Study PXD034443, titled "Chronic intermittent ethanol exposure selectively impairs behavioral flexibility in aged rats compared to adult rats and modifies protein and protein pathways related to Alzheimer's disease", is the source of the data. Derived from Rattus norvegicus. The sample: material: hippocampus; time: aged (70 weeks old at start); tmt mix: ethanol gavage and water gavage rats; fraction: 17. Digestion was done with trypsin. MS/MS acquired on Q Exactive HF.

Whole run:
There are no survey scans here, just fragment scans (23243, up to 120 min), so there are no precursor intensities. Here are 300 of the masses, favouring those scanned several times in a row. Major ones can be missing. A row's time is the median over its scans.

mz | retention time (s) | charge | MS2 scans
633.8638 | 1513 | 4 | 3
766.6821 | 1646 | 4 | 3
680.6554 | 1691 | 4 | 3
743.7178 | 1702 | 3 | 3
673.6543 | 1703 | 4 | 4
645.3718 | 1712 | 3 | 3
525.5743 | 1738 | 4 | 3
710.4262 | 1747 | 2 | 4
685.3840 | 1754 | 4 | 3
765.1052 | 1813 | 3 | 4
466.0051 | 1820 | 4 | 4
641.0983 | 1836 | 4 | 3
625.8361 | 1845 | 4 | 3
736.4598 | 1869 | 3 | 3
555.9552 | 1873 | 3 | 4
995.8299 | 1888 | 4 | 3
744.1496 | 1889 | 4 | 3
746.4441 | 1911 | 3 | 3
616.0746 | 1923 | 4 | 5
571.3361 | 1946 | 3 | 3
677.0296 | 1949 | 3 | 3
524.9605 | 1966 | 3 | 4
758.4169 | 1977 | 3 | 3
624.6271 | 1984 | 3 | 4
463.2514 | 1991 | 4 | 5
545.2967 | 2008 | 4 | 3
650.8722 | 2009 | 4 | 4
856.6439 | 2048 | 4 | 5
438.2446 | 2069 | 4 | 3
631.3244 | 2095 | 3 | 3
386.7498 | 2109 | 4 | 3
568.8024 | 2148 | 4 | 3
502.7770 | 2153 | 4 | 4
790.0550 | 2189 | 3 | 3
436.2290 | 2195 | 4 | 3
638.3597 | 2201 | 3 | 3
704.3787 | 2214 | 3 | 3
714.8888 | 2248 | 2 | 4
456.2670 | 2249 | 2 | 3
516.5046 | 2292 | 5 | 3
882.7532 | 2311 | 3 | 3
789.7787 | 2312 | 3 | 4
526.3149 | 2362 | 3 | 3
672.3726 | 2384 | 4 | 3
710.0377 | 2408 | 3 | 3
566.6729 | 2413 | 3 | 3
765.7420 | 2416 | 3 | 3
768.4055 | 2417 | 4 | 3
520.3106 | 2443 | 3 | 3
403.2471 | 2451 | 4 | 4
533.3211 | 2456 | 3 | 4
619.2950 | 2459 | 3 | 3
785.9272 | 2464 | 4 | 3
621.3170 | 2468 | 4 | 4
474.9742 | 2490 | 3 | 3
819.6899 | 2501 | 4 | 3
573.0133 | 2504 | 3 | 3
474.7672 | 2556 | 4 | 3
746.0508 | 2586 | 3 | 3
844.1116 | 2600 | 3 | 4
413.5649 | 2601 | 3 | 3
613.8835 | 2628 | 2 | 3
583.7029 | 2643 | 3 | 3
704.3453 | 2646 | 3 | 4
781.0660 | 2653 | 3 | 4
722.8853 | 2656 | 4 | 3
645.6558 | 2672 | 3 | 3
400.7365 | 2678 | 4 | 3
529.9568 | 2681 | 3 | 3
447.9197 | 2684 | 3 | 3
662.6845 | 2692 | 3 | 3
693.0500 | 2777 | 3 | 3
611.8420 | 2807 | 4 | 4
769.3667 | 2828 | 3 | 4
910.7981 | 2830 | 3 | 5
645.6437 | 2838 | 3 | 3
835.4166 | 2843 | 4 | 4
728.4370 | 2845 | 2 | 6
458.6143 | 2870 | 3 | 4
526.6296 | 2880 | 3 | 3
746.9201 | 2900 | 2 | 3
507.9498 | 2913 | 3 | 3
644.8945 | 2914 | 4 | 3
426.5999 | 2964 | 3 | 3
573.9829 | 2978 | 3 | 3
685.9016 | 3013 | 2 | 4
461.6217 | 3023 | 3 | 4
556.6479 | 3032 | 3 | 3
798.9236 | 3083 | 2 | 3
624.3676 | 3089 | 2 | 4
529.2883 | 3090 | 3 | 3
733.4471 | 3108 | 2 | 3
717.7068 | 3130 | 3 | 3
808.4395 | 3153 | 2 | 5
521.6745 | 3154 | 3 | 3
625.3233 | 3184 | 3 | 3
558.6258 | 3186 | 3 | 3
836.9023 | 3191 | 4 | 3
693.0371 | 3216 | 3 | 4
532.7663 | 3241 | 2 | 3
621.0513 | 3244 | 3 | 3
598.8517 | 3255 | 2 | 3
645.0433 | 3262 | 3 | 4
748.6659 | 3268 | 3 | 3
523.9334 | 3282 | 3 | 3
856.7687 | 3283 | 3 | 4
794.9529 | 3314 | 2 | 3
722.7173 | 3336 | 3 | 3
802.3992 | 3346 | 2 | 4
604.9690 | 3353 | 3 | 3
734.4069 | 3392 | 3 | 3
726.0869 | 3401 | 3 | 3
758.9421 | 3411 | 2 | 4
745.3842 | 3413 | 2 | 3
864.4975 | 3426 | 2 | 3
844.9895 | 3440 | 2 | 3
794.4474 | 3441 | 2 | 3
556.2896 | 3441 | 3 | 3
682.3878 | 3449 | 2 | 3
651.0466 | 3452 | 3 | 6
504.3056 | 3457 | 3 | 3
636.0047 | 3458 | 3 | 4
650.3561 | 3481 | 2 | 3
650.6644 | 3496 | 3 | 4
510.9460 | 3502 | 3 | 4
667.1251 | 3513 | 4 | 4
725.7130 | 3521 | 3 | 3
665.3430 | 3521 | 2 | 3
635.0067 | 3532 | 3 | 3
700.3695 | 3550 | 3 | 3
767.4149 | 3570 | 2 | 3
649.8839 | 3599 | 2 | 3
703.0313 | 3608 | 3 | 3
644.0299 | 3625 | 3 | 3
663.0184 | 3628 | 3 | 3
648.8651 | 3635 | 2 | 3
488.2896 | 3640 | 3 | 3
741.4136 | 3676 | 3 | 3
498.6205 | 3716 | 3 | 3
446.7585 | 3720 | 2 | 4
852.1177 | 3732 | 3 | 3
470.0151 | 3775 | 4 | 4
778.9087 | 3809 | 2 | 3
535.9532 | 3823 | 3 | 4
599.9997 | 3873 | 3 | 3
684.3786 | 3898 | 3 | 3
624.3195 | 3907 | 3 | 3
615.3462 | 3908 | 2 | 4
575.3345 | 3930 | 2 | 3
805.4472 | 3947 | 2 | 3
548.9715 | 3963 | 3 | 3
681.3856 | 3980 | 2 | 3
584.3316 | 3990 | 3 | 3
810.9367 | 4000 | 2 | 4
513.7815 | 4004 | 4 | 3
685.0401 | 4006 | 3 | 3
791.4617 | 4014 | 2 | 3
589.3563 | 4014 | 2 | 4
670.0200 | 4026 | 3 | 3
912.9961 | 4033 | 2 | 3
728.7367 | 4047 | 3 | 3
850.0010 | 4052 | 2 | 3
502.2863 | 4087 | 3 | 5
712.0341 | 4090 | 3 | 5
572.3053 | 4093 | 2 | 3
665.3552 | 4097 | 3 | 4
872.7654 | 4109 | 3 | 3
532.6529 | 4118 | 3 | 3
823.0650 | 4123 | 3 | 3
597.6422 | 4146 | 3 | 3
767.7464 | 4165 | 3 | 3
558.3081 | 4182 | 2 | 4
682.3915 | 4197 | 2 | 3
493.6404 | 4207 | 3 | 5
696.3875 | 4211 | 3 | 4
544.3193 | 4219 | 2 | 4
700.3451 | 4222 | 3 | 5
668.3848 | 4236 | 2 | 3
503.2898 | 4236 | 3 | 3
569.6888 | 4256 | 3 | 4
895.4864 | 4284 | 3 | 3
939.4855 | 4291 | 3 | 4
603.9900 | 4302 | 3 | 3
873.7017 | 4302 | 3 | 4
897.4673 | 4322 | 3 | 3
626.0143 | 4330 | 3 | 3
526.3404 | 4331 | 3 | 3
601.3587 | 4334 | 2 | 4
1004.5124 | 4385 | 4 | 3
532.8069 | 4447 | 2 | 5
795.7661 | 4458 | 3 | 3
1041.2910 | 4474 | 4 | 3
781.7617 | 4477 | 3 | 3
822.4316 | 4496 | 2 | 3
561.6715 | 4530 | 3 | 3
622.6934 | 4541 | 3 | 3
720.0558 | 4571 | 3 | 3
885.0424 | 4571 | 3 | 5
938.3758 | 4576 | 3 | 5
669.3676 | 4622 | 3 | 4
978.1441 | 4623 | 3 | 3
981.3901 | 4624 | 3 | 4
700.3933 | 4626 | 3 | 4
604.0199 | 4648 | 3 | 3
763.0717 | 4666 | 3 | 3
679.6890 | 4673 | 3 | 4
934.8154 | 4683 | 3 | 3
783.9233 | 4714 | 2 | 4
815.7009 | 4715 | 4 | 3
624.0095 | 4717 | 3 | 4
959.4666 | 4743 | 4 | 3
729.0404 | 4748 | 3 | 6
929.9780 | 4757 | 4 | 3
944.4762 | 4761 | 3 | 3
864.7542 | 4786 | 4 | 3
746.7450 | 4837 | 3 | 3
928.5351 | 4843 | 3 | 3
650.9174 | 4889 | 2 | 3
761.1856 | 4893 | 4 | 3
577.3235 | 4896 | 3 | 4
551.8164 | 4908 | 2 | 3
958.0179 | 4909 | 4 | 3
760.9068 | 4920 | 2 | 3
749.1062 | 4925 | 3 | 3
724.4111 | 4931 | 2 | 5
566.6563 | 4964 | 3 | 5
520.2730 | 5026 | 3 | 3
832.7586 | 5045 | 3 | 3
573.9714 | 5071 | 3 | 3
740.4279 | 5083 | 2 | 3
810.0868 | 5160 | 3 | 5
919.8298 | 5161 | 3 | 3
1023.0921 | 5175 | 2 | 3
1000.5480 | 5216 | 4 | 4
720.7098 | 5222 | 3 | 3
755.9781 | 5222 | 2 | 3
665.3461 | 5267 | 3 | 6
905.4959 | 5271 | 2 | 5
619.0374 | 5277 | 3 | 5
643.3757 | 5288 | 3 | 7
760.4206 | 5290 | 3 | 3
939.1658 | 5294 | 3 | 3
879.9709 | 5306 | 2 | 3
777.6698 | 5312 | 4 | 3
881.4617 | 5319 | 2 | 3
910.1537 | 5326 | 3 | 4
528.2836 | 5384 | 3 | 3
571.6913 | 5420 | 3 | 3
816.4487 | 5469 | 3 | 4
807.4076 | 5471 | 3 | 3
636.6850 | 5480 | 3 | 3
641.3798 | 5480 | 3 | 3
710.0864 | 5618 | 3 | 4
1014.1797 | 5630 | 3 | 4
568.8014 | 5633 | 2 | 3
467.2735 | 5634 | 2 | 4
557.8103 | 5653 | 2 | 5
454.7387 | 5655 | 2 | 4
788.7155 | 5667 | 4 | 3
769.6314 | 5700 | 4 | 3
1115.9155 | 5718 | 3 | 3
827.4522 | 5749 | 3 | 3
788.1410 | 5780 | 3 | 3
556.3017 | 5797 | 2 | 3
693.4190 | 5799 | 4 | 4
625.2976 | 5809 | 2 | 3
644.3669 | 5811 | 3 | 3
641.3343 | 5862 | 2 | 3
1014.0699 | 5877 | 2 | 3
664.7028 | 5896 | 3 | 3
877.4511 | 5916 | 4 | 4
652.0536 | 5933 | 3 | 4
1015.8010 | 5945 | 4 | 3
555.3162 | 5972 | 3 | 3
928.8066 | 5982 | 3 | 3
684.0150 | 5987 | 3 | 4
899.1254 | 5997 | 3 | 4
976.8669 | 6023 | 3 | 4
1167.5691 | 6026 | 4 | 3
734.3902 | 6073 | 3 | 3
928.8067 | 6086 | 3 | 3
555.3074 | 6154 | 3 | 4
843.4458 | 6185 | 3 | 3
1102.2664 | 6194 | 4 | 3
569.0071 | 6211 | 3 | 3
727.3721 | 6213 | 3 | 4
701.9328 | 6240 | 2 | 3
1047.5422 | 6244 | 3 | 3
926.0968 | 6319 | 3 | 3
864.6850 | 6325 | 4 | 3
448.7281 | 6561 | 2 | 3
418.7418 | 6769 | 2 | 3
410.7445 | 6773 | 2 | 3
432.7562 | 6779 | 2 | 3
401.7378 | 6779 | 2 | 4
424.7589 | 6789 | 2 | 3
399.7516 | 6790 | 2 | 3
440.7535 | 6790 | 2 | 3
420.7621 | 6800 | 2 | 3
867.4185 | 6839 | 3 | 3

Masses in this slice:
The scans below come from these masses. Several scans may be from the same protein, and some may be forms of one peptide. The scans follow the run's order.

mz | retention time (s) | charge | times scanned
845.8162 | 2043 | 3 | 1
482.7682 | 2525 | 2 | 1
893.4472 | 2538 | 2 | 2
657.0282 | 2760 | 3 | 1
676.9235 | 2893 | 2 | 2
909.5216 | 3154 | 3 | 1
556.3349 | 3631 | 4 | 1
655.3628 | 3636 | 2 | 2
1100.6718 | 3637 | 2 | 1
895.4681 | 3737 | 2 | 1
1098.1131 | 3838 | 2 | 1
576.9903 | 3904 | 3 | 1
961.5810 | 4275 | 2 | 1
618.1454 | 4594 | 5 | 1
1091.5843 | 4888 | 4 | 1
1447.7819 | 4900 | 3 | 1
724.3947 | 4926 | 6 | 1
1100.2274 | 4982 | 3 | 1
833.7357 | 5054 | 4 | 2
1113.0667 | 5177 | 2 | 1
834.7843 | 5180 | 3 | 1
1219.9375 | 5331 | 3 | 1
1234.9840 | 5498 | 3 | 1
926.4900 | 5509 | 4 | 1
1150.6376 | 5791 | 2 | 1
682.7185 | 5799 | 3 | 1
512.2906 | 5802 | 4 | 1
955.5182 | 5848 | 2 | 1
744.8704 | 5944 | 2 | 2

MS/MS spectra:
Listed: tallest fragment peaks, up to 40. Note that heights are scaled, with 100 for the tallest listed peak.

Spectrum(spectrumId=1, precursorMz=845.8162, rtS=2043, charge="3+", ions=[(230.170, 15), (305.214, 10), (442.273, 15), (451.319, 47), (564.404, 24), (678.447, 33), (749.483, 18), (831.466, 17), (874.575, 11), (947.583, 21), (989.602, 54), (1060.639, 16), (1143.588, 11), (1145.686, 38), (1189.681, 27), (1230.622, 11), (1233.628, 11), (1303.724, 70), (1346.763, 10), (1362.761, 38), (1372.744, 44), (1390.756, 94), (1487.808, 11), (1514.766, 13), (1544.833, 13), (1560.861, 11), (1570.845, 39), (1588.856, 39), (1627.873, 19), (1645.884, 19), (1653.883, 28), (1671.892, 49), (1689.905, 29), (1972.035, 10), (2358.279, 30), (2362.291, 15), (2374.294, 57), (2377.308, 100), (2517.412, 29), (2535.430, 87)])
Top hit: [TMTpro]-HK[TMTpro]DAENSPTTPANLK[TMTpro]
Probability correct: 99%
Could also be: none found
Fragment assignments: 1390.756 is b7 | 2535.430 is precursor | 1303.724 is b6 | 989.602 is b3 | 1671.892 is b10-H2O | 451.319 is y1 | 1372.744 is b7-H2O | 1570.845 is b9-H2O | 1588.856 is b9 | 1362.761 is a7 | 1145.686 is y8 | 678.447 is y3 | 1689.905 is b10 | 1189.681 is b5 | 564.404 is y2 | 947.583 is y6 | 749.483 is y4 | 1060.639 is b4 | 442.273 is b1 | 874.575 is b2 | 1560.861 is a9 | 1487.808 is b8 | 305.214 is tag ion | 1972.035 is b13 | 1346.763 is y10

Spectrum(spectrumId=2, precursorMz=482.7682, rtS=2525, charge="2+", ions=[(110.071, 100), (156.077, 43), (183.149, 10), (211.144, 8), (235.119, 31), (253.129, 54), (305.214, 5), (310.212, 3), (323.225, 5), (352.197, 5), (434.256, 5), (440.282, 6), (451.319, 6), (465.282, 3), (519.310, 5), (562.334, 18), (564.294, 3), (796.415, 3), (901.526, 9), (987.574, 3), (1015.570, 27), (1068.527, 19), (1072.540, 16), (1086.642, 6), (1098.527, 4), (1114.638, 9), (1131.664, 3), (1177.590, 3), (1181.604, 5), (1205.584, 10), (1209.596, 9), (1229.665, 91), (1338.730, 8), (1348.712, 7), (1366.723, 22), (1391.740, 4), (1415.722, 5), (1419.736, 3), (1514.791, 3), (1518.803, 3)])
Top hit: not identified

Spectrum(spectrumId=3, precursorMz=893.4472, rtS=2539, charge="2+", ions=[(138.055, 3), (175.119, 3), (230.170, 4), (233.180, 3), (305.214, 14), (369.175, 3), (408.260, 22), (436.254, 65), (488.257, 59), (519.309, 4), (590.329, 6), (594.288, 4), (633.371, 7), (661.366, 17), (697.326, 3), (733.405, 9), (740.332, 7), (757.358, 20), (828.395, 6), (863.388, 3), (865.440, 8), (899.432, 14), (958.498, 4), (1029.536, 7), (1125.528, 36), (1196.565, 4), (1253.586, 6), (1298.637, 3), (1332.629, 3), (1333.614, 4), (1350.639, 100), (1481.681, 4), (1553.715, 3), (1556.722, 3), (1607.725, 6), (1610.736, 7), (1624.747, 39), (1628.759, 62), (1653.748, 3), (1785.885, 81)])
Top hit: [TMTpro]-MPGAPEAAPGDGAGAGR
Probability correct: 99%
Could also be: none found
Fragment assignments: 1350.639 is y16 | 1785.885 is precursor | 436.254 is b1 | 488.257 is y6 | 1125.528 is y13 | 408.260 is a1 | 757.358 is y9 | 661.366 is b4 | 305.214 is tag ion | 899.432 is y11 | 1029.536 is b8 | 633.371 is a4 | 740.332 is y9-NH3 | 828.395 is y10 | 1253.586 is y15 | 590.329 is b3 | 1196.565 is y14 | 958.498 is b7 | 1333.614 is y16-NH3 | 1298.637 is b11 | 1332.629 is y16-H2O | 175.119 is y1 | 369.175 is internal APEA

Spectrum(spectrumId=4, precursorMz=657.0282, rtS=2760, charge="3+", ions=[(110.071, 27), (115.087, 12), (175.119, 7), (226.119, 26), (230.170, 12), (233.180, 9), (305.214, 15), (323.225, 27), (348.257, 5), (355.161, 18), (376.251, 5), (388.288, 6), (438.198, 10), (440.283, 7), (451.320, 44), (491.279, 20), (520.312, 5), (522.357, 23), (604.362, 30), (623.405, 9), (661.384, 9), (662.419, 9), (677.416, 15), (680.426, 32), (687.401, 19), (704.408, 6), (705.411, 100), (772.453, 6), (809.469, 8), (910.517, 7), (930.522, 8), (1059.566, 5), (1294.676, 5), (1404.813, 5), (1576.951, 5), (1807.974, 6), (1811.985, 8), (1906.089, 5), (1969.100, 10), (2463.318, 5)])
Top hit: [TMTpro]-ADLTPQETQ[Deamidated]GTAK[TMTpro]
Probability correct: 99%
Could also be: none found
Fragment assignments: 705.411 is b4 | 451.320 is y1 | 680.426 is y4 | 604.362 is b3 | 226.119 is internal PQ | 522.357 is y2 | 491.279 is b2 | 687.401 is b4-H2O | 355.161 is internal PQE | 677.416 is a4 | 305.214 is tag ion | 623.405 is y3 | 662.419 is y4-H2O | 930.522 is b6 | 809.469 is y5 | 910.517 is y6 | 376.251 is b1 | 1059.566 is b7 | 348.257 is a1

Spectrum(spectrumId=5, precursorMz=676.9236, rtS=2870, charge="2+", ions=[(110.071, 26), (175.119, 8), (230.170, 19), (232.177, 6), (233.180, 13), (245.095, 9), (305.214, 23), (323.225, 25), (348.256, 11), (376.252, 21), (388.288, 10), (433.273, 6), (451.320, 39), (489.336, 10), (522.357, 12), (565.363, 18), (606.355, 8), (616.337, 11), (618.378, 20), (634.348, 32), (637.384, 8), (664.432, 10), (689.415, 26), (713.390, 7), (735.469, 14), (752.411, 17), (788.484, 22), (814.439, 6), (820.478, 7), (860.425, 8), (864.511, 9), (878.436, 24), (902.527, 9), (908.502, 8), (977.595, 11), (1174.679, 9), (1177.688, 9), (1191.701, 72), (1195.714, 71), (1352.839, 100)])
Top hit: [TMTpro]-ALEAVNK[TMTpro]
Probability correct: 99%
Could also be: none found
Fragment assignments: 1352.839 is precursor | 451.320 is y1 | 689.415 is b4 | 305.214 is tag ion | 788.484 is b5 | 376.252 is b1 | 618.378 is b3 | 565.363 is y2 | 735.469 is y4 | 348.256 is a1 | 977.595 is y6 | 664.432 is y3 | 489.336 is b2 | 864.511 is y5 | 902.527 is b6

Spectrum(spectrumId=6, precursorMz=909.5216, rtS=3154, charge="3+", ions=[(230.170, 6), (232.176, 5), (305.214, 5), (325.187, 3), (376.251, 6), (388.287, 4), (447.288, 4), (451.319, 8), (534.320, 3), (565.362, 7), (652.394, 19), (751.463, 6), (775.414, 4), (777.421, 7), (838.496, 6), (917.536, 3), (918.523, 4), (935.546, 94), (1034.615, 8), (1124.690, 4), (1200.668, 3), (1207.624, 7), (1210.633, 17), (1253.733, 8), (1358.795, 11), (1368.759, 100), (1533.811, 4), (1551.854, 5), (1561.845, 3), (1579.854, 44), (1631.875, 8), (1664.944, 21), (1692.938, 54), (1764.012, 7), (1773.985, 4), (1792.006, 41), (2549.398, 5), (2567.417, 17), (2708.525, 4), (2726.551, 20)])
Top hit: [TMTpro]-AASGTK[TMTpro]EDPNLVPSVSNK[TMTpro]
Probability correct: 99%
Could also be: none found
Fragment assignments: 1368.759 is b8 | 935.546 is y6 | 1692.938 is b11 | 1579.854 is b10 | 1792.006 is b12 | 1664.944 is a11 | 2726.551 is precursor | 652.394 is y3 | 1358.795 is y10 | 1034.615 is y7 | 451.319 is y1 | 1253.733 is b7 | 565.362 is y2 | 1764.012 is a12 | 376.251 is b1 | 751.463 is y4 | 838.496 is y5 | 305.214 is tag ion | 1551.854 is a10 | 918.523 is y6-NH3 | 1124.690 is b6 | 447.288 is b2 | 1773.985 is b12-H2O | 325.187 is internal PNL | 917.536 is y6-H2O | 534.320 is b3 | 1561.845 is b10-H2O

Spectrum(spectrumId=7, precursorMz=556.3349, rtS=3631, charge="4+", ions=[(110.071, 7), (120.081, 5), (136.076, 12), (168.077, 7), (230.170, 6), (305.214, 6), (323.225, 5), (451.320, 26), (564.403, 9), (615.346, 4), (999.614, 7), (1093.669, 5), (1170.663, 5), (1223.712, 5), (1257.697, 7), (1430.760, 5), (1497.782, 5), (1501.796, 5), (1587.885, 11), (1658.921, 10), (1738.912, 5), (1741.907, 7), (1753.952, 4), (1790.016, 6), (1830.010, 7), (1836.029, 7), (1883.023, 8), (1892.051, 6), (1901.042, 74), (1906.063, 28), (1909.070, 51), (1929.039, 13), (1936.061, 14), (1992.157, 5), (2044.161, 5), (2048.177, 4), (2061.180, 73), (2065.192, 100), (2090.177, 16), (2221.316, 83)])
Top hit: unidentified

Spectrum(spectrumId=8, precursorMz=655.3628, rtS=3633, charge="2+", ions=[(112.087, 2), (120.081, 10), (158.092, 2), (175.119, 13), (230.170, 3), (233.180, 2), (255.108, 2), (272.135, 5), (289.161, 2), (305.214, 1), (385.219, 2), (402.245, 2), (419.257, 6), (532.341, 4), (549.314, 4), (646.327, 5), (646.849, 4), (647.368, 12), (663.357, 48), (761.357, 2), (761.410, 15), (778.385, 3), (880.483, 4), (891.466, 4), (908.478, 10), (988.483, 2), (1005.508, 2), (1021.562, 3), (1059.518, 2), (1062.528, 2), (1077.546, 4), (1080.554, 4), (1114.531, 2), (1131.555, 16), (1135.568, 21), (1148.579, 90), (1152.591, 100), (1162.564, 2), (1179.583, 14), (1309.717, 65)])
Top hit: [TMTpro]-NIDNFLNR
Probability correct: 99%
Could also be: none found
Fragment assignments: 1309.717 is precursor | 663.357 is y5 | 761.410 is b4 | 175.119 is y1 | 647.368 is b3 | 908.478 is b5 | 120.081 is Imm-F | 419.257 is b1 | 272.135 is y2-NH3 | 646.327 is y5-NH3 | 880.483 is a5 | 891.466 is y7 | 532.341 is b2 | 646.849 is precursor-NH3 2+ | 549.314 is y4 | 778.385 is y6 | 1021.562 is b6 | 289.161 is y2 | 158.092 is y1-NH3 | 761.357 is y6-NH3 | 385.219 is y3-NH3 | 402.245 is y3 | 112.087 is Imm-R-NH3 | 305.214 is tag ion

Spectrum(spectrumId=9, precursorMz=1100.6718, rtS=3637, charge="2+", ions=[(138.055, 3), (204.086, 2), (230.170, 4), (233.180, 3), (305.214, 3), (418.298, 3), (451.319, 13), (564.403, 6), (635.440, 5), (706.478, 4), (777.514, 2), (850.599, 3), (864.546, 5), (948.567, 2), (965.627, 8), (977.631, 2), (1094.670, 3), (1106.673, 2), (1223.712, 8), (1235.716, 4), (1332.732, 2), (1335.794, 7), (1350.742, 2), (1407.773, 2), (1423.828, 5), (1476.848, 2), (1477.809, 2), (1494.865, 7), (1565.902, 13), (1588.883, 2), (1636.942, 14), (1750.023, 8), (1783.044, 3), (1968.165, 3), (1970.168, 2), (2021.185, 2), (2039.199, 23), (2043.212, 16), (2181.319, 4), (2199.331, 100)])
Top hit: [TMTpro]-LK[TMTpro]DEEISAAAIK[TMTpro]
Probability correct: 99%
Could also be: none found
Fragment assignments: 1636.942 is b10 | 1565.902 is b9 | 451.319 is y1 | 1750.023 is b11 | 965.627 is b3 | 1223.712 is b5 | 1494.865 is b8 | 564.403 is y2 | 635.440 is y3 | 864.546 is y6 | 1423.828 is b7 | 1235.716 is y9 | 706.478 is y4 | 850.599 is b2 | 1094.670 is b4 | 1783.044 is y11 | 305.214 is tag ion | 418.298 is b1 | 1350.742 is y10 | 777.514 is y5 | 1476.848 is b8-H2O | 977.631 is y7 | 1332.732 is y10-H2O | 1106.673 is y8

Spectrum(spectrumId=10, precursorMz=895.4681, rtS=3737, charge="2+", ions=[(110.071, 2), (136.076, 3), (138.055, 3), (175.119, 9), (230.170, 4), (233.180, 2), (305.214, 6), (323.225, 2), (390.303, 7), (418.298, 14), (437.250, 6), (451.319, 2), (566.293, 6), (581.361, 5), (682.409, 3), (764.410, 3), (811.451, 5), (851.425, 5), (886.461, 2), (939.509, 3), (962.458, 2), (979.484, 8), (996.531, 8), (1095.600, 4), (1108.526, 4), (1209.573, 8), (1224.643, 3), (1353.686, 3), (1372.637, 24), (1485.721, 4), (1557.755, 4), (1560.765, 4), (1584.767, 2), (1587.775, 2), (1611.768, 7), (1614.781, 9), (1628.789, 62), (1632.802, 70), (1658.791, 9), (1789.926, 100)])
Top hit: [TMTpro]-IYTEQGVEEYVR
Probability correct: 99%
Could also be: none found
Fragment assignments: 1789.926 is precursor | 1372.637 is y11 | 418.298 is b1 | 175.119 is y1 | 979.484 is y8 | 996.531 is b6 | 1209.573 is y10 | 390.303 is a1 | 305.214 is tag ion | 566.293 is y4 | 437.250 is y3 | 811.451 is b4 | 851.425 is y7 | 581.361 is b2 | 1108.526 is y9 | 1095.600 is b7 | 939.509 is b5 | 1353.686 is b9 | 682.409 is b3 | 1224.643 is b8 | 136.076 is Imm-Y | 962.458 is y8-NH3 | 886.461 is precursor-H2O 2+

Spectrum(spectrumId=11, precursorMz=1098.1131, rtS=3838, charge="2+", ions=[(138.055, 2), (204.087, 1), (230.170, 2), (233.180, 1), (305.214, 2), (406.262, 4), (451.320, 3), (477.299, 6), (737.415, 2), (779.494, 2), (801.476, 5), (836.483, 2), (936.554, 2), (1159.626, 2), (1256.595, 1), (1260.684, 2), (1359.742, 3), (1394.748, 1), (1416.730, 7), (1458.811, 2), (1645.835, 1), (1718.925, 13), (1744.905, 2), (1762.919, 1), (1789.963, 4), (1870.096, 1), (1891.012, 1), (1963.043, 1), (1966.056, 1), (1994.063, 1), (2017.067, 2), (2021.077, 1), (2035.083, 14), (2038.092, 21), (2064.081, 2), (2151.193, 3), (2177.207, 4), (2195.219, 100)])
Top hit: [TMTpro]-TAPYVVTGSVDQTVK[TMTpro] + a sodium ion in place of a proton (+21.982 Da) (site open)
Probability correct: 90%
Could also be: none found
Fragment assignments: 2195.219 is precursor | 1718.925 is y13 | 1416.730 is b11 | 477.299 is b2 | 1789.963 is y14 | 406.262 is b1 | 451.320 is y1 | 1359.742 is y10 | 1260.684 is y9 | 836.483 is b5 | 1744.905 is b14 | 737.415 is b4 | 779.494 is y4 | 1458.811 is y11 | 305.214 is tag ion | 1159.626 is y8 | 1645.835 is b13

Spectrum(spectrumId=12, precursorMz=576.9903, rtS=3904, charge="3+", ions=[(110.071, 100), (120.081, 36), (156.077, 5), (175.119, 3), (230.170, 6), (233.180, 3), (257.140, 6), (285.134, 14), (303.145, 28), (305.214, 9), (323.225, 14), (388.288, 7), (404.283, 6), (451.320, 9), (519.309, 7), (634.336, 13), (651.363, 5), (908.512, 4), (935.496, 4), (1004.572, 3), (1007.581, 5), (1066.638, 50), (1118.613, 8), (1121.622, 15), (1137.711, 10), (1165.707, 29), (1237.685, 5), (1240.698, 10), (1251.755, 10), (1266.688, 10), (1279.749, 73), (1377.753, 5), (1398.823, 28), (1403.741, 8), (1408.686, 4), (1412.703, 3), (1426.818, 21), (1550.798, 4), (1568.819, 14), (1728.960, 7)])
Top hit: [TMTpro]-VDDK[TMTpro]VNFHF
Probability correct: 99%
Could also be: none found
Fragment assignments: 110.071 is Imm-H | 1279.749 is b6 | 1066.638 is b4 | 120.081 is Imm-F | 1165.707 is b5 | 1398.823 is a7 | 303.145 is y2 | 1426.818 is b7 | 285.134 is y2-H2O | 634.336 is b3 | 1137.711 is a5 | 1251.755 is a6 | 305.214 is tag ion | 1728.960 is precursor | 519.309 is b2 | 404.283 is b1

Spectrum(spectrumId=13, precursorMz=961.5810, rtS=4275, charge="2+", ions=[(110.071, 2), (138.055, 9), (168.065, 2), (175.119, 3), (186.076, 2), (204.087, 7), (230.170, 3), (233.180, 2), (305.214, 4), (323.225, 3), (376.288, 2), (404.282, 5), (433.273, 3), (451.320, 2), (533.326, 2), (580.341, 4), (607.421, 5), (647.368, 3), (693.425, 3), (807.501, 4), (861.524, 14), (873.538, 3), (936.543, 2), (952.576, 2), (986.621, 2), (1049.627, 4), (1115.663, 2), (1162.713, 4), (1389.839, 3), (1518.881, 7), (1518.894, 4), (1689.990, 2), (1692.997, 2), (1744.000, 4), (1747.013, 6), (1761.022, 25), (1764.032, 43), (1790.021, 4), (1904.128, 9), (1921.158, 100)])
Top hit: [TMTpro]-VENLLLEAEK[TMTpro]R
Probability correct: 99%
Could also be: none found
Fragment assignments: 1518.881 is y10 | 607.421 is y2 | 404.282 is b1 | 807.501 is y4 | 1049.627 is y6 | 305.214 is tag ion | 1162.713 is y7 | 1389.839 is y9 | 175.119 is y1 | 873.538 is b5 | 647.368 is b3 | 936.543 is y5 | 533.326 is b2 | 986.621 is b6 | 376.288 is a1 | 952.576 is precursor-H2O 2+ | 1115.663 is b7

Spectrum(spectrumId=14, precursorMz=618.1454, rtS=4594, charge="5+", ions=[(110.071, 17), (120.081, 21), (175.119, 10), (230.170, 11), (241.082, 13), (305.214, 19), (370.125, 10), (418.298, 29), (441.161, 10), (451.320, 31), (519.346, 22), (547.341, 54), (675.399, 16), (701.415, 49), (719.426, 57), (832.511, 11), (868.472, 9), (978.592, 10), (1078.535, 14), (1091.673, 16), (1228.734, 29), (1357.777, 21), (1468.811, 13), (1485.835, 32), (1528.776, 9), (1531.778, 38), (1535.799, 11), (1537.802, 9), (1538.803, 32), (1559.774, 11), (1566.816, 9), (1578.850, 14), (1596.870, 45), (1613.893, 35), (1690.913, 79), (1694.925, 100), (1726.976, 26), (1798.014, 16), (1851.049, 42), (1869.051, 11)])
Top hit: [TMTpro]-LEATLQEEAAIQQEHLEELK[TMTpro]R
Probability correct: 99%
Could also be: none found
Fragment assignments: 719.426 is b4 | 547.341 is b2 | 701.415 is b4-H2O | 1596.870 is y10-NH3 | 1851.049 is y13-H2O | 1613.893 is y10 | 1485.835 is y9 | 1228.734 is y7 | 418.298 is b1 | 1726.976 is y11 | 519.346 is a2 | 1357.777 is y8 | 305.214 is tag ion | 110.071 is Imm-H | 1091.673 is y6 | 1798.014 is y12 | 1468.811 is y9-NH3 | 1869.051 is y13 | 832.511 is b5 | 978.592 is y5 | 175.119 is y1

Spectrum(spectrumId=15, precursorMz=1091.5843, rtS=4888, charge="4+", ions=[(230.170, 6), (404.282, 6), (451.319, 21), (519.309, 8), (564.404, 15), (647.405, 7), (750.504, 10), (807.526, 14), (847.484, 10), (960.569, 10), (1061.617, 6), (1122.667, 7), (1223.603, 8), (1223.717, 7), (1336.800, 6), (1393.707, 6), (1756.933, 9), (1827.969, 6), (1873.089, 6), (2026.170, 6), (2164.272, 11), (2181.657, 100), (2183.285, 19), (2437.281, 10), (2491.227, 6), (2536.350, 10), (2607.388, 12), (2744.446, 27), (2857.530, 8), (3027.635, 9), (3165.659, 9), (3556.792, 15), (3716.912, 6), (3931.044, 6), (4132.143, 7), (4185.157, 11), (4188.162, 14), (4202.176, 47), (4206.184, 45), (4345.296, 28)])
Top hit: [TMTpro]-QTIGNSC[Carbamidomethyl]GTIGLIHAVANNQDK[TMTpro]LEFEDGSVLK[TMTpro] with a sodium ion in place of a proton (+21.982 Da); the site is not settled
Probability correct: 90%
Could also be: none found
Fragment assignments: 2744.446 is y19 | 451.319 is y1 | 3556.792 is b27 | 564.404 is y2 | 807.526 is y5 | 2607.388 is y18 | 750.504 is y4 | 2536.350 is y17 | 2437.281 is y16 | 3165.659 is b24 | 3027.635 is y22 | 1756.933 is b14 | 2857.530 is y20 | 1223.603 is b9 | 647.405 is b3 | 1827.969 is b15 | 2491.227 is b21 | 1393.707 is b11 | 1873.089 is y11 | 3716.912 is y29 | 3931.044 is y31

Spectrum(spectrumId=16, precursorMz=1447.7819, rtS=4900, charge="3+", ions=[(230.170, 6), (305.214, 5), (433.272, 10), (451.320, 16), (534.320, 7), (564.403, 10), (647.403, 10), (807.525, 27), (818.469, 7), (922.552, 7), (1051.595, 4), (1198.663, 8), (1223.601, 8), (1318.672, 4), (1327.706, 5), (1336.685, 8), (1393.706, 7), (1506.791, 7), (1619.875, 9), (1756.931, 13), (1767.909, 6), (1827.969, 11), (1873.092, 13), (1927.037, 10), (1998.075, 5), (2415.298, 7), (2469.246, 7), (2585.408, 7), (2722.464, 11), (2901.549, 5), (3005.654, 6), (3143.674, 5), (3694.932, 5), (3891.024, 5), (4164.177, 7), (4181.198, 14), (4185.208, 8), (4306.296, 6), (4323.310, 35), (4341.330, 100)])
Against scan 15, the neutral mass is about 21.98 Da lighter. The peaks in common include that scan's b9, b11, b14, b15, y1, y2, y5 and y11. Moved by the same mass: scan 15's b21 to 2469.246, b24 to 3143.674, y16 to 2415.298, y18 to 2585.408, y19 to 2722.464.
Top hit: [TMTpro]-QTIGNSC[Carbamidomethyl]GTIGLIHAVANNQDK[TMTpro]LEFEDGSVLK[TMTpro]
Probability correct: 99%
Could also be: none found
Fragment assignments: 4341.330 is precursor | 807.525 is y5 | 451.320 is y1 | 1756.931 is b14 | 1873.092 is y11 | 2722.464 is y19 | 1827.969 is b15 | 647.403 is b3 | 564.403 is y2 | 1927.037 is b16 | 433.272 is b1 | 1619.875 is b13 | 1223.601 is b9 | 1336.685 is b10 | 1198.663 is y8 | 1393.706 is b11 | 534.320 is b2 | 1506.791 is b12 | 2585.408 is y18 | 818.469 is b5 | 2469.246 is b21 | 2415.298 is y16 | 922.552 is y6 | 1767.909 is b27 2+ | 3005.654 is y22 | 1327.706 is y9 | 2901.549 is b22 | 3143.674 is b24 | 1998.075 is b17 | 3891.024 is b31 | 3694.932 is y29 | 305.214 is tag ion | 1051.595 is y7 | 1318.672 is b10-H2O

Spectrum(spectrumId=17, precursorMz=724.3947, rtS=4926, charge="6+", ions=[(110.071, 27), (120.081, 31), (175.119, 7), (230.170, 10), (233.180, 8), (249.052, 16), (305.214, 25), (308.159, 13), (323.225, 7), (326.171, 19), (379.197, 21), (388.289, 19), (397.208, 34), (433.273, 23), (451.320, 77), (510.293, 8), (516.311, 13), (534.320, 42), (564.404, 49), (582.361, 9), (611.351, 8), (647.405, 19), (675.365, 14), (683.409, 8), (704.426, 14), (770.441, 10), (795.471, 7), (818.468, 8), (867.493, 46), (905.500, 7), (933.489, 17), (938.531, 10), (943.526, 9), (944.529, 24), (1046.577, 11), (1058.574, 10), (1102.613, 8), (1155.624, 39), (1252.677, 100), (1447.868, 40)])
Same neutral mass as scan 16, at another charge and at about the same time. Shared peaks include scan 16's b1, b2, b3, b5, y1 and y2.
Top hit: [TMTpro]-QTIGNSC[Carbamidomethyl]GTIGLIHAVANNQDK[TMTpro]LEFEDGSVLK[TMTpro]
Probability correct: 90%
Could also be: none found
Fragment assignments: 451.320 is y1 | 564.404 is y2 | 534.320 is b2 | 120.081 is Imm-F | 110.071 is Imm-H | 305.214 is tag ion | 433.273 is b1 | 647.405 is b3 | 704.426 is b4 | 516.311 is b2-H2O | 818.468 is b5 | 905.500 is b6

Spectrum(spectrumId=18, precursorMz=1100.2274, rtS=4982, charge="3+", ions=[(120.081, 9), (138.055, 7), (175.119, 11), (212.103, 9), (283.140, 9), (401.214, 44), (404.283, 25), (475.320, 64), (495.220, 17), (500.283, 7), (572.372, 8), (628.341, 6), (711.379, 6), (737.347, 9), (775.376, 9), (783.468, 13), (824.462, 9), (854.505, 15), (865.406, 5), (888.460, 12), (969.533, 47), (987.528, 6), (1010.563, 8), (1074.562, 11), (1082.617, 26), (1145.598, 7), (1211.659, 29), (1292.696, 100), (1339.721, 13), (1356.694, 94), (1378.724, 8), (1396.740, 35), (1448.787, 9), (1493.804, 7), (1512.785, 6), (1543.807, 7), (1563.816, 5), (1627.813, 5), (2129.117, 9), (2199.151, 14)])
Top hit: [TMTpro]-VAPPNADLEQGFQDGVPNASVIM[Oxidation]QVPER
Probability correct: 99%
Could also be: none found
Fragment assignments: 1292.696 is y12-CH4SO | 1356.694 is y12 | 475.320 is b2 | 969.533 is b7 | 401.214 is y3 | 1396.740 is b11 | 1211.659 is b9 | 1082.617 is b8 | 404.283 is b1 | 495.220 is internal PPNAD | 854.505 is b6 | 1339.721 is b10 | 783.468 is b5 | 888.460 is y7 | 1074.562 is y9 | 175.119 is y1 | 775.376 is y6 | 824.462 is y7-CH4SO | 212.103 is internal PN | 120.081 is Imm-F | 1448.787 is y14-CH4SO | 283.140 is internal PNA | 1010.563 is y9-CH4SO | 1378.724 is b11-H2O | 572.372 is b3 | 1145.598 is y10 | 1543.807 is b12 | 500.283 is y4 | 1512.785 is y14 | 711.379 is y6-CH4SO | 628.341 is y5 | 987.528 is y8 | 1627.813 is y15 | 1563.816 is y15-CH4SO

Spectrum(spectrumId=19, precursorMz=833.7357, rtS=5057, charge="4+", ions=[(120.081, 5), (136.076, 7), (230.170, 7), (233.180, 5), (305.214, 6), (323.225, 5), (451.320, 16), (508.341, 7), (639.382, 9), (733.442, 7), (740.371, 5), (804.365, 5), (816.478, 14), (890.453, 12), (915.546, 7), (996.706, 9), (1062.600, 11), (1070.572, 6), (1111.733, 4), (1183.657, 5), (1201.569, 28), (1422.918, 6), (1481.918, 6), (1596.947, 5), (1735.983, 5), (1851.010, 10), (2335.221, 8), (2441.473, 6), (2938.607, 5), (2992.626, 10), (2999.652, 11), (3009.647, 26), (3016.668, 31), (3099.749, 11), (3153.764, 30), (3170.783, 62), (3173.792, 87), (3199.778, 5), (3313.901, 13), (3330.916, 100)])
Top hit: [TMTpro]-NLENDVNSLK[TMTpro]DQLEDLK[TMTpro]K[TMTpro]
Probability correct: 90%
Could also be: none found
Fragment assignments: 451.320 is y1 | 890.453 is b5 | 1851.010 is b11 | 996.706 is y3 | 305.214 is tag ion | 1481.918 is y7 | 1596.947 is y8 | 1735.983 is b10 | 1111.733 is y4

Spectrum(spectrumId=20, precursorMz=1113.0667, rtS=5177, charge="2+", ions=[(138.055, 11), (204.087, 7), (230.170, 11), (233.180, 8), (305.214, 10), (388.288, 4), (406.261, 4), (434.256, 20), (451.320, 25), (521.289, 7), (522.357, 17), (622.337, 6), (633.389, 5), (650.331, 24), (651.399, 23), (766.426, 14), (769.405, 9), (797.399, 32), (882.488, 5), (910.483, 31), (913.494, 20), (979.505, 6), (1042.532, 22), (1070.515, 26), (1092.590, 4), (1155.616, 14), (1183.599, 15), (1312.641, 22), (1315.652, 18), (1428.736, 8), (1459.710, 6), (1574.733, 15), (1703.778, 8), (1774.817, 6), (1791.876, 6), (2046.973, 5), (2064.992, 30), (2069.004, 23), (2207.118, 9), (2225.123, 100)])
Top hit: [TMTpro]-ESEFLC[Carbamidomethyl]LEFDEAK[TMTpro]
Probability correct: 99%
Could also be: none found
Fragment assignments: 2225.123 is precursor | 797.399 is b4 | 910.483 is b5 | 1070.515 is b6 | 451.320 is y1 | 650.331 is b3 | 651.399 is y3 | 1042.532 is y6 | 1312.641 is b8 | 434.256 is b1 | 913.494 is y5 | 1315.652 is y8 | 522.357 is y2 | 1574.733 is b10 | 1183.599 is b7 | 766.426 is y4 | 1155.616 is y7 | 305.214 is tag ion | 769.405 is a4 | 1428.736 is y9 | 1703.778 is b11 | 521.289 is b2 | 1791.876 is y12 | 1774.817 is b12 | 1459.710 is b9 | 622.337 is a3 | 882.488 is a5 | 633.389 is y3-H2O | 406.261 is a1

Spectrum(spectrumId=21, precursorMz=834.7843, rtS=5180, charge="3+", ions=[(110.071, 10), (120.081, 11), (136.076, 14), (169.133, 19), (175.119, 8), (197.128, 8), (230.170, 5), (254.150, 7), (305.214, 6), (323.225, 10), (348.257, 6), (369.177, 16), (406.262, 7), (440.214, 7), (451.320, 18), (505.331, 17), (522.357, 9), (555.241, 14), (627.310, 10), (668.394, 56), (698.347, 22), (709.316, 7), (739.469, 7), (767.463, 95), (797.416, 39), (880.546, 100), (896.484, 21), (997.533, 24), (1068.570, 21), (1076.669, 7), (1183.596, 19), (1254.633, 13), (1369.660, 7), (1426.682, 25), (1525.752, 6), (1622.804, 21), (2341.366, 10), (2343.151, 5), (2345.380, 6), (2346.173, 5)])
Top hit: [TMTpro]-TVYVLPVGDADATVVATTSYR
Probability correct: 99%
Could also be: none found
Fragment assignments: 880.546 is b5 | 767.463 is b4 | 668.394 is b3 | 797.416 is y7 | 1426.682 is y14 | 997.533 is y9 | 698.347 is y6 | 896.484 is y8 | 1622.804 is y16 | 1068.570 is y10 | 1183.596 is y11 | 169.133 is internal PV-CO | 505.331 is b2 | 369.177 is internal PVGD | 136.076 is Imm-Y | 555.241 is internal PVGDAD | 1254.633 is y12 | 627.310 is y5 | 175.119 is y1 | 197.128 is internal PV | 739.469 is a4 | 254.150 is internal PVG | 1369.660 is y13 | 406.262 is b1 | 1076.669 is b7 | 440.214 is internal PVGDA | 305.214 is tag ion | 1525.752 is y15

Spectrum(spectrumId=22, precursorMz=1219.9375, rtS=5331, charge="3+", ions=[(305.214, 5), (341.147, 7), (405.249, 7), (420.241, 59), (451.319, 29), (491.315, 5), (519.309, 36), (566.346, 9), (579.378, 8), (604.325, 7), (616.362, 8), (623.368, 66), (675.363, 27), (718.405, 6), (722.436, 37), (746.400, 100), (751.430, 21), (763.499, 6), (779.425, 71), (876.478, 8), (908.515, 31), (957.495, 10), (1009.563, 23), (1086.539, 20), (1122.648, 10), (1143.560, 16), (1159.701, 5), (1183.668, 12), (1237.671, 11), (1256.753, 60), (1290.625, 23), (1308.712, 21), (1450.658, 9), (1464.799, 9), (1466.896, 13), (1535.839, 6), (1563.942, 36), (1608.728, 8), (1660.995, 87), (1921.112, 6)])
Top hit: [TMTpro]-DPSAAPNEGFC[Carbamidomethyl]SAGVQTEAGVADLTWVGDK[TMTpro]
Probability correct: 99%
Could also be: none found
Fragment assignments: 746.400 is b5 | 623.368 is y3 | 420.241 is b1 | 722.436 is y4 | 908.515 is y5 | 451.319 is y1 | 675.363 is b4 | 1009.563 is y6 | 1290.625 is b10 | 1308.712 is y9 | 1086.539 is b8 | 1143.560 is b9 | 1237.671 is y8 | 1122.648 is y7 | 957.495 is b7 | 566.346 is y2 | 1450.658 is b11 | 1464.799 is y11 | 1608.728 is b13 | 604.325 is b3 | 341.147 is internal PNE | 718.405 is a5 | 1535.839 is y12 | 305.214 is tag ion

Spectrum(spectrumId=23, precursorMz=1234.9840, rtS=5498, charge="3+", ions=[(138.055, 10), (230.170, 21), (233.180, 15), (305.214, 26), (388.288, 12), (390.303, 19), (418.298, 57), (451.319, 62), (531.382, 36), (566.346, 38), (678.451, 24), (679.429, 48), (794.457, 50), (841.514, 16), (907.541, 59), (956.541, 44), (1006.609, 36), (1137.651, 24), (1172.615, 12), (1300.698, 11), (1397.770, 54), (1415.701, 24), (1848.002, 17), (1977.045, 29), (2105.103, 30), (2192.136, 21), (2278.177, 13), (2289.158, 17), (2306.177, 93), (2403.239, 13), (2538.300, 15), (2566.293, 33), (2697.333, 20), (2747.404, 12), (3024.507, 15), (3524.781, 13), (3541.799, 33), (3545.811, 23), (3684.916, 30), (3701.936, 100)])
Top hit: [TMTpro]-ILFYDSEQDK[TMTpro]EQSNPYMVLDIDK[TMTpro]
Probability correct: 99%
Could also be: none found
Fragment assignments: 2306.177 is b14 | 451.319 is y1 | 907.541 is y5 | 418.298 is b1 | 1397.770 is y9 | 794.457 is y4 | 679.429 is y3 | 956.541 is b5 | 566.346 is y2 | 1006.609 is y6 | 531.382 is b2 | 2566.293 is b16 | 2105.103 is b12 | 1977.045 is b11 | 305.214 is tag ion | 1415.701 is b9 | 1137.651 is y7 | 678.451 is b3 | 2192.136 is b13 | 2697.333 is b17 | 390.303 is a1 | 1848.002 is b10 | 2289.158 is b14-NH3 | 841.514 is b4 | 3024.507 is b20 | 2538.300 is a16 | 2403.239 is b15 | 2278.177 is a14 | 1172.615 is b7 | 2747.404 is y18

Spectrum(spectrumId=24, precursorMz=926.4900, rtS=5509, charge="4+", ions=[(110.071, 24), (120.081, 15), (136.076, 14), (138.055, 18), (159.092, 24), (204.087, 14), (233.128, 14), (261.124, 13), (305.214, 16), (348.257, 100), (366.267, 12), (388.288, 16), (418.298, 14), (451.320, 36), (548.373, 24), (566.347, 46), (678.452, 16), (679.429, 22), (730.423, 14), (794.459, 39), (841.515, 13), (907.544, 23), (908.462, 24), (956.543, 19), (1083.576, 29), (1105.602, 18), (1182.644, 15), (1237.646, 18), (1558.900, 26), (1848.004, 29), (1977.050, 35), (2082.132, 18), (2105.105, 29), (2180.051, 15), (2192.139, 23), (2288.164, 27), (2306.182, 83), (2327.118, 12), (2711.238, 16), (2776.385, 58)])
The same neutral mass as scan 23, in a different charge state and at about the same time. Shared peaks include scan 23's b12, b13, b14, y1, y2, y3, y4 and y5.
Top hit: [TMTpro]-ILFYDSEQDK[TMTpro]EQSNPYMVLDIDK[TMTpro]
Probability correct: 99%
Could also be: none found
Fragment assignments: 2306.182 is b14 | 566.347 is y2 | 794.459 is y4 | 451.320 is y1 | 1977.050 is b11 | 2105.105 is b12 | 1848.004 is b10 | 2288.164 is b14-H2O | 907.544 is y5 | 2192.139 is b13 | 679.429 is y3 | 956.543 is b5 | 678.452 is b3 | 305.214 is tag ion | 120.081 is Imm-F | 136.076 is Imm-Y | 233.128 is internal PY-CO | 418.298 is b1 | 841.515 is b4 | 261.124 is internal PY

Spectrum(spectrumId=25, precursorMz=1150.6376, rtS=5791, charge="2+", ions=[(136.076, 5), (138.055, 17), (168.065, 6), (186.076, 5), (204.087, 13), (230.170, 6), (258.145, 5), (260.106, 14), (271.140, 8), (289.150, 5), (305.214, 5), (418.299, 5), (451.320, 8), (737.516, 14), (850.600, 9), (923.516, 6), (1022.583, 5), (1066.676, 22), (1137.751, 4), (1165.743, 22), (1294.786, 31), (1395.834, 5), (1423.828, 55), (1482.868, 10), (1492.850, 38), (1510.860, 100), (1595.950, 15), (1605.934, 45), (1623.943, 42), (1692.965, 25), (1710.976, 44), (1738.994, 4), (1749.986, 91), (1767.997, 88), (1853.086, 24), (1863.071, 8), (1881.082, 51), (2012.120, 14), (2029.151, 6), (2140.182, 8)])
Top hit: [TMTpro]-K[TMTpro]LSEVEESISGLMQAA
Probability correct: 99%
Could also be: none found
Fragment assignments: 1510.860 is b8 | 1749.986 is b11-H2O | 1767.997 is b11 | 1423.828 is b7 | 1881.082 is b12 | 1605.934 is b9-H2O | 1710.976 is b10 | 1623.943 is b9 | 1492.850 is b8-H2O | 1294.786 is b6 | 1692.965 is b10-H2O | 1853.086 is a12 | 1066.676 is b4 | 1165.743 is b5 | 1595.950 is a9 | 2012.120 is b13 | 737.516 is b1 | 260.106 is internal MQ | 1482.868 is a8 | 850.600 is b2 | 271.140 is y3-H2O | 2140.182 is b14 | 1863.071 is b12-H2O | 305.214 is tag ion | 1395.834 is a7 | 258.145 is internal ISG | 289.150 is y3 | 1137.751 is a5

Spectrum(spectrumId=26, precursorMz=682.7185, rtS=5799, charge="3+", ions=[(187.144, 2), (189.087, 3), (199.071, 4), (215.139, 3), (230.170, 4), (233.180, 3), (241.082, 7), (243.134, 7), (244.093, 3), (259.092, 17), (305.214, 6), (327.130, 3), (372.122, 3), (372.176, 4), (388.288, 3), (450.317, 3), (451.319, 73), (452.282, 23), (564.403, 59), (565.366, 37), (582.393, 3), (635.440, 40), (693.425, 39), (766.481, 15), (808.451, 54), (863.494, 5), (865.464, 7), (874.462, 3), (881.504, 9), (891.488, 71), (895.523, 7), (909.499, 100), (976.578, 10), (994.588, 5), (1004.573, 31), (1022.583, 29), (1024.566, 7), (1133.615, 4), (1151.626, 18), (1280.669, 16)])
Top hit: [TMTpro]-FLQDTIEEMALK[TMTpro]
Probability correct: 99%
Could also be: none found
Fragment assignments: 909.499 is b5 | 451.319 is y1 | 891.488 is b5-H2O | 564.403 is y2 | 808.451 is b4 | 635.440 is y3 | 693.425 is b3 | 565.366 is b2 | 1004.573 is b6-H2O | 1022.583 is b6 | 452.282 is b1 | 1151.626 is b7 | 259.092 is internal EE | 1280.669 is b8 | 766.481 is y4 | 881.504 is a5 | 243.134 is internal IE | 895.523 is y5 | 241.082 is internal EE-H2O | 1024.566 is y6 | 305.214 is tag ion | 994.588 is a6 | 1133.615 is b7-H2O | 372.176 is internal IEE | 215.139 is internal TI | 244.093 is internal QD | 187.144 is internal TI-CO

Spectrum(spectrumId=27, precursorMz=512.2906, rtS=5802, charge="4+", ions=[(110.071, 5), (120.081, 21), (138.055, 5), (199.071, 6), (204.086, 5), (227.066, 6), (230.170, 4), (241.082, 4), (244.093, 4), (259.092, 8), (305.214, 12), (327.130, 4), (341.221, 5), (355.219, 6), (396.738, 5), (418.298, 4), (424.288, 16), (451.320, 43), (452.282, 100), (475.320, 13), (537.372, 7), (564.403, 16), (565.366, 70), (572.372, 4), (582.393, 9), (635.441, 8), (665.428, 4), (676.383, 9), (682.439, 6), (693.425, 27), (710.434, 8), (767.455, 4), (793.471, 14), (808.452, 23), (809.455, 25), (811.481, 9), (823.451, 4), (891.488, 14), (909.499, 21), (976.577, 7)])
Same neutral mass as scan 26, at another charge and at about the same time. Recurring here: that scan's b1, b2, b3, b4, b5, y1, y2 and y3.
Top hit: [TMTpro]-FLQDTIEEMALK[TMTpro]
Probability correct: 99%
Could also be: none found
Fragment assignments: 452.282 is b1 | 565.366 is b2 | 451.320 is y1 | 693.425 is b3 | 808.452 is b4 | 120.081 is Imm-F | 909.499 is b5 | 424.288 is a1 | 564.403 is y2 | 891.488 is b5-H2O | 305.214 is tag ion | 635.441 is y3 | 259.092 is internal EE | 537.372 is a2 | 244.093 is internal QD | 665.428 is a3 | 241.082 is internal EE-H2O

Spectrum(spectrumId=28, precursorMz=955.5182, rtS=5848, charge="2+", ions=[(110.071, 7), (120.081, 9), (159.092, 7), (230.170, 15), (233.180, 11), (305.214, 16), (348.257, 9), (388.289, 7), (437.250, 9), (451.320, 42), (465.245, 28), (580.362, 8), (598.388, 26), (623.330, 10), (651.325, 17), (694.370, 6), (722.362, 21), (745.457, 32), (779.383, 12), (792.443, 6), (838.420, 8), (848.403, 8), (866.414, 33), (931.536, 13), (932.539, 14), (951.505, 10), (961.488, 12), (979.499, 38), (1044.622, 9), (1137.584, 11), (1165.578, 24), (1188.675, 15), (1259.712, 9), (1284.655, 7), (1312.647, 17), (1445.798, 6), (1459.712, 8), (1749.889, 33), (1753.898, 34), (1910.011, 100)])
Top hit: [TMTpro]-C[Carbamidomethyl]WAGSLWFFK[TMTpro]
Probability correct: 99%
Could also be: none found
Fragment assignments: 451.320 is y1 | 979.499 is b6 | 866.414 is b5 | 745.457 is y3 | 465.245 is b1 | 598.388 is y2 | 1165.578 is b7 | 722.362 is b3 | 1312.647 is b8 | 651.325 is b2 | 305.214 is tag ion | 1188.675 is y7 | 932.539 is y4 M+1 | 931.536 is y4 | 779.383 is b4 | 961.488 is b6-H2O | 1137.584 is a7 | 951.505 is a6 | 623.330 is a2 | 1259.712 is y8 | 120.081 is Imm-F | 1044.622 is y5 | 437.250 is a1 | 848.403 is b5-H2O | 838.420 is a5 | 1459.712 is b9 | 1284.655 is a8 | 159.092 is Imm-W | 1445.798 is y9 | 694.370 is a3

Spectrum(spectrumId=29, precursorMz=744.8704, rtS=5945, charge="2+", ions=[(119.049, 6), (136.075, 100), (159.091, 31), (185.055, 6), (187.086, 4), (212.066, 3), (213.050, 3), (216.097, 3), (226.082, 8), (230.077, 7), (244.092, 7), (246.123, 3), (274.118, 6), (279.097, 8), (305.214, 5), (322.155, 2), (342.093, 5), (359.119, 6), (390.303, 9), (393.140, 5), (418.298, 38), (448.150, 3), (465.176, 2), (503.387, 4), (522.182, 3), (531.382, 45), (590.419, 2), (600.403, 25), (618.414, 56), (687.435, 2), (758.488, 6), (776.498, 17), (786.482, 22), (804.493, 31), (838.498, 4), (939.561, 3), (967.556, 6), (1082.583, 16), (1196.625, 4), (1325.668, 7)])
Top hit: not identified

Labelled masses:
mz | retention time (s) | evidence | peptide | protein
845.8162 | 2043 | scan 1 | [TMTpro]-HK[TMTpro]DAENSPTTPANLK[TMTpro] | a variant or close relative of Bcas1
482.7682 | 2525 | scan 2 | unlabelled | -
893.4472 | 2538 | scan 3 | [TMTpro]-MPGAPEAAPGDGAGAGR | a variant or close relative of Rock2
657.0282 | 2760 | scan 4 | [TMTpro]-ADLTPQETQ[Deamidated]GTAK[TMTpro] | Bcas1
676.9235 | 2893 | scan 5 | [TMTpro]-ALEAVNK[TMTpro] | Nt5c1a
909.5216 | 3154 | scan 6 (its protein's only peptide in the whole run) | [TMTpro]-AASGTK[TMTpro]EDPNLVPSVSNK[TMTpro] | Cox5b (rests on one peptide)
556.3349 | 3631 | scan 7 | unlabelled | -
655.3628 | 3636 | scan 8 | [TMTpro]-NIDNFLNR | Rock2
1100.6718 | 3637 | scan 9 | [TMTpro]-LK[TMTpro]DEEISAAAIK[TMTpro] | Rock2
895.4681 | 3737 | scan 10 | [TMTpro]-IYTEQGVEEYVR | Nt5c1a
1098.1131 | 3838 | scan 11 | [TMTpro]-TAPYVVTGSVDQTVK[TMTpro] with a sodium ion in place of a proton (+21.982 Da); the site is not settled | Pafah1b1
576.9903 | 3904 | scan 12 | [TMTpro]-VDDK[TMTpro]VNFHF | Uchl1
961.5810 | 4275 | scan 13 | [TMTpro]-VENLLLEAEK[TMTpro]R | Rock2
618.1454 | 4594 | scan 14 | [TMTpro]-LEATLQEEAAIQQEHLEELK[TMTpro]R | Letm1
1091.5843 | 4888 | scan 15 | [TMTpro]-QTIGNSC[Carbamidomethyl]GTIGLIHAVANNQDK[TMTpro]LEFEDGSVLK[TMTpro] + a sodium ion in place of a proton (+21.982 Da) (site open) | Uchl1
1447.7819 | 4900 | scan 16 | [TMTpro]-QTIGNSC[Carbamidomethyl]GTIGLIHAVANNQDK[TMTpro]LEFEDGSVLK[TMTpro] | Uchl1
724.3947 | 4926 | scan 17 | [TMTpro]-QTIGNSC[Carbamidomethyl]GTIGLIHAVANNQDK[TMTpro]LEFEDGSVLK[TMTpro] | Uchl1
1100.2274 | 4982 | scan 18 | [TMTpro]-VAPPNADLEQGFQDGVPNASVIM[Oxidation]QVPER | Mff
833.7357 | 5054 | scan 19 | [TMTpro]-NLENDVNSLK[TMTpro]DQLEDLK[TMTpro]K[TMTpro] | Rock2
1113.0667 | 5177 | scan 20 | [TMTpro]-ESEFLC[Carbamidomethyl]LEFDEAK[TMTpro] | COMM domain-containing protein 1 (A6JQ61)
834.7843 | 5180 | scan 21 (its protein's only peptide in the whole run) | [TMTpro]-TVYVLPVGDADATVVATTSYR | Map6d1 (rests on one peptide)
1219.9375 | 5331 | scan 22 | [TMTpro]-DPSAAPNEGFC[Carbamidomethyl]SAGVQTEAGVADLTWVGDK[TMTpro] | Wdr77
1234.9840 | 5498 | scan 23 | [TMTpro]-ILFYDSEQDK[TMTpro]EQSNPYMVLDIDK[TMTpro] | Rock2
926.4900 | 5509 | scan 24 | [TMTpro]-ILFYDSEQDK[TMTpro]EQSNPYMVLDIDK[TMTpro] | Rock2
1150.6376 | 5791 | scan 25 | [TMTpro]-K[TMTpro]LSEVEESISGLMQAA | COMM domain-containing protein 1 (A6JQ61)
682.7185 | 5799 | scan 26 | [TMTpro]-FLQDTIEEMALK[TMTpro] | Letm1
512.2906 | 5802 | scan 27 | [TMTpro]-FLQDTIEEMALK[TMTpro] | Letm1
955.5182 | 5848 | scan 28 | [TMTpro]-C[Carbamidomethyl]WAGSLWFFK[TMTpro] | Wdr77
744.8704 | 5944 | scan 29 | unlabelled | -

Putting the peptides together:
- Scans 1 and 4: 2 peptides of Breast carcinoma-amplified sequence 1 homolog (Bcas1, Q3ZB98) or of its close relatives.
- Scans 3, 8, 9, 13, 19, 23 and 24: 6 peptides of Rho-associated protein kinase 2 (Rock2, Q62868) or of its close relatives.
- Scans 5 and 10: 2 peptides of 5'-nucleotidase, cytosolic IA (Nt5c1a, A0A8I5ZYY7). These scans cover residues 159-170 and 191-197 of its 454 residues.
- Scans 12, 15, 16 and 17: 2 peptides of Ubiquitin carboxyl-terminal hydrolase isozyme L1 (Uchl1, Q00981). These scans cover residues 84-115 and 154-162 of its 223 residues.
- Scans 14, 26 and 27: 2 peptides of Mitochondrial proton/calcium exchanger protein (Letm1, Q5XIN6). These scans cover residues 262-273 and 465-485 of its 739 residues.
- Scans 20 and 25: 2 peptides of COMM domain-containing protein 1 (rCG_23272, A6JQ61). These scans cover residues 127-139 and 146-161 of its 161 residues.
- Scans 22 and 28: 2 peptides of Methylosome protein WDR77 (Wdr77, Q4QR85). These scans cover residues 53-92 of its 342 residues.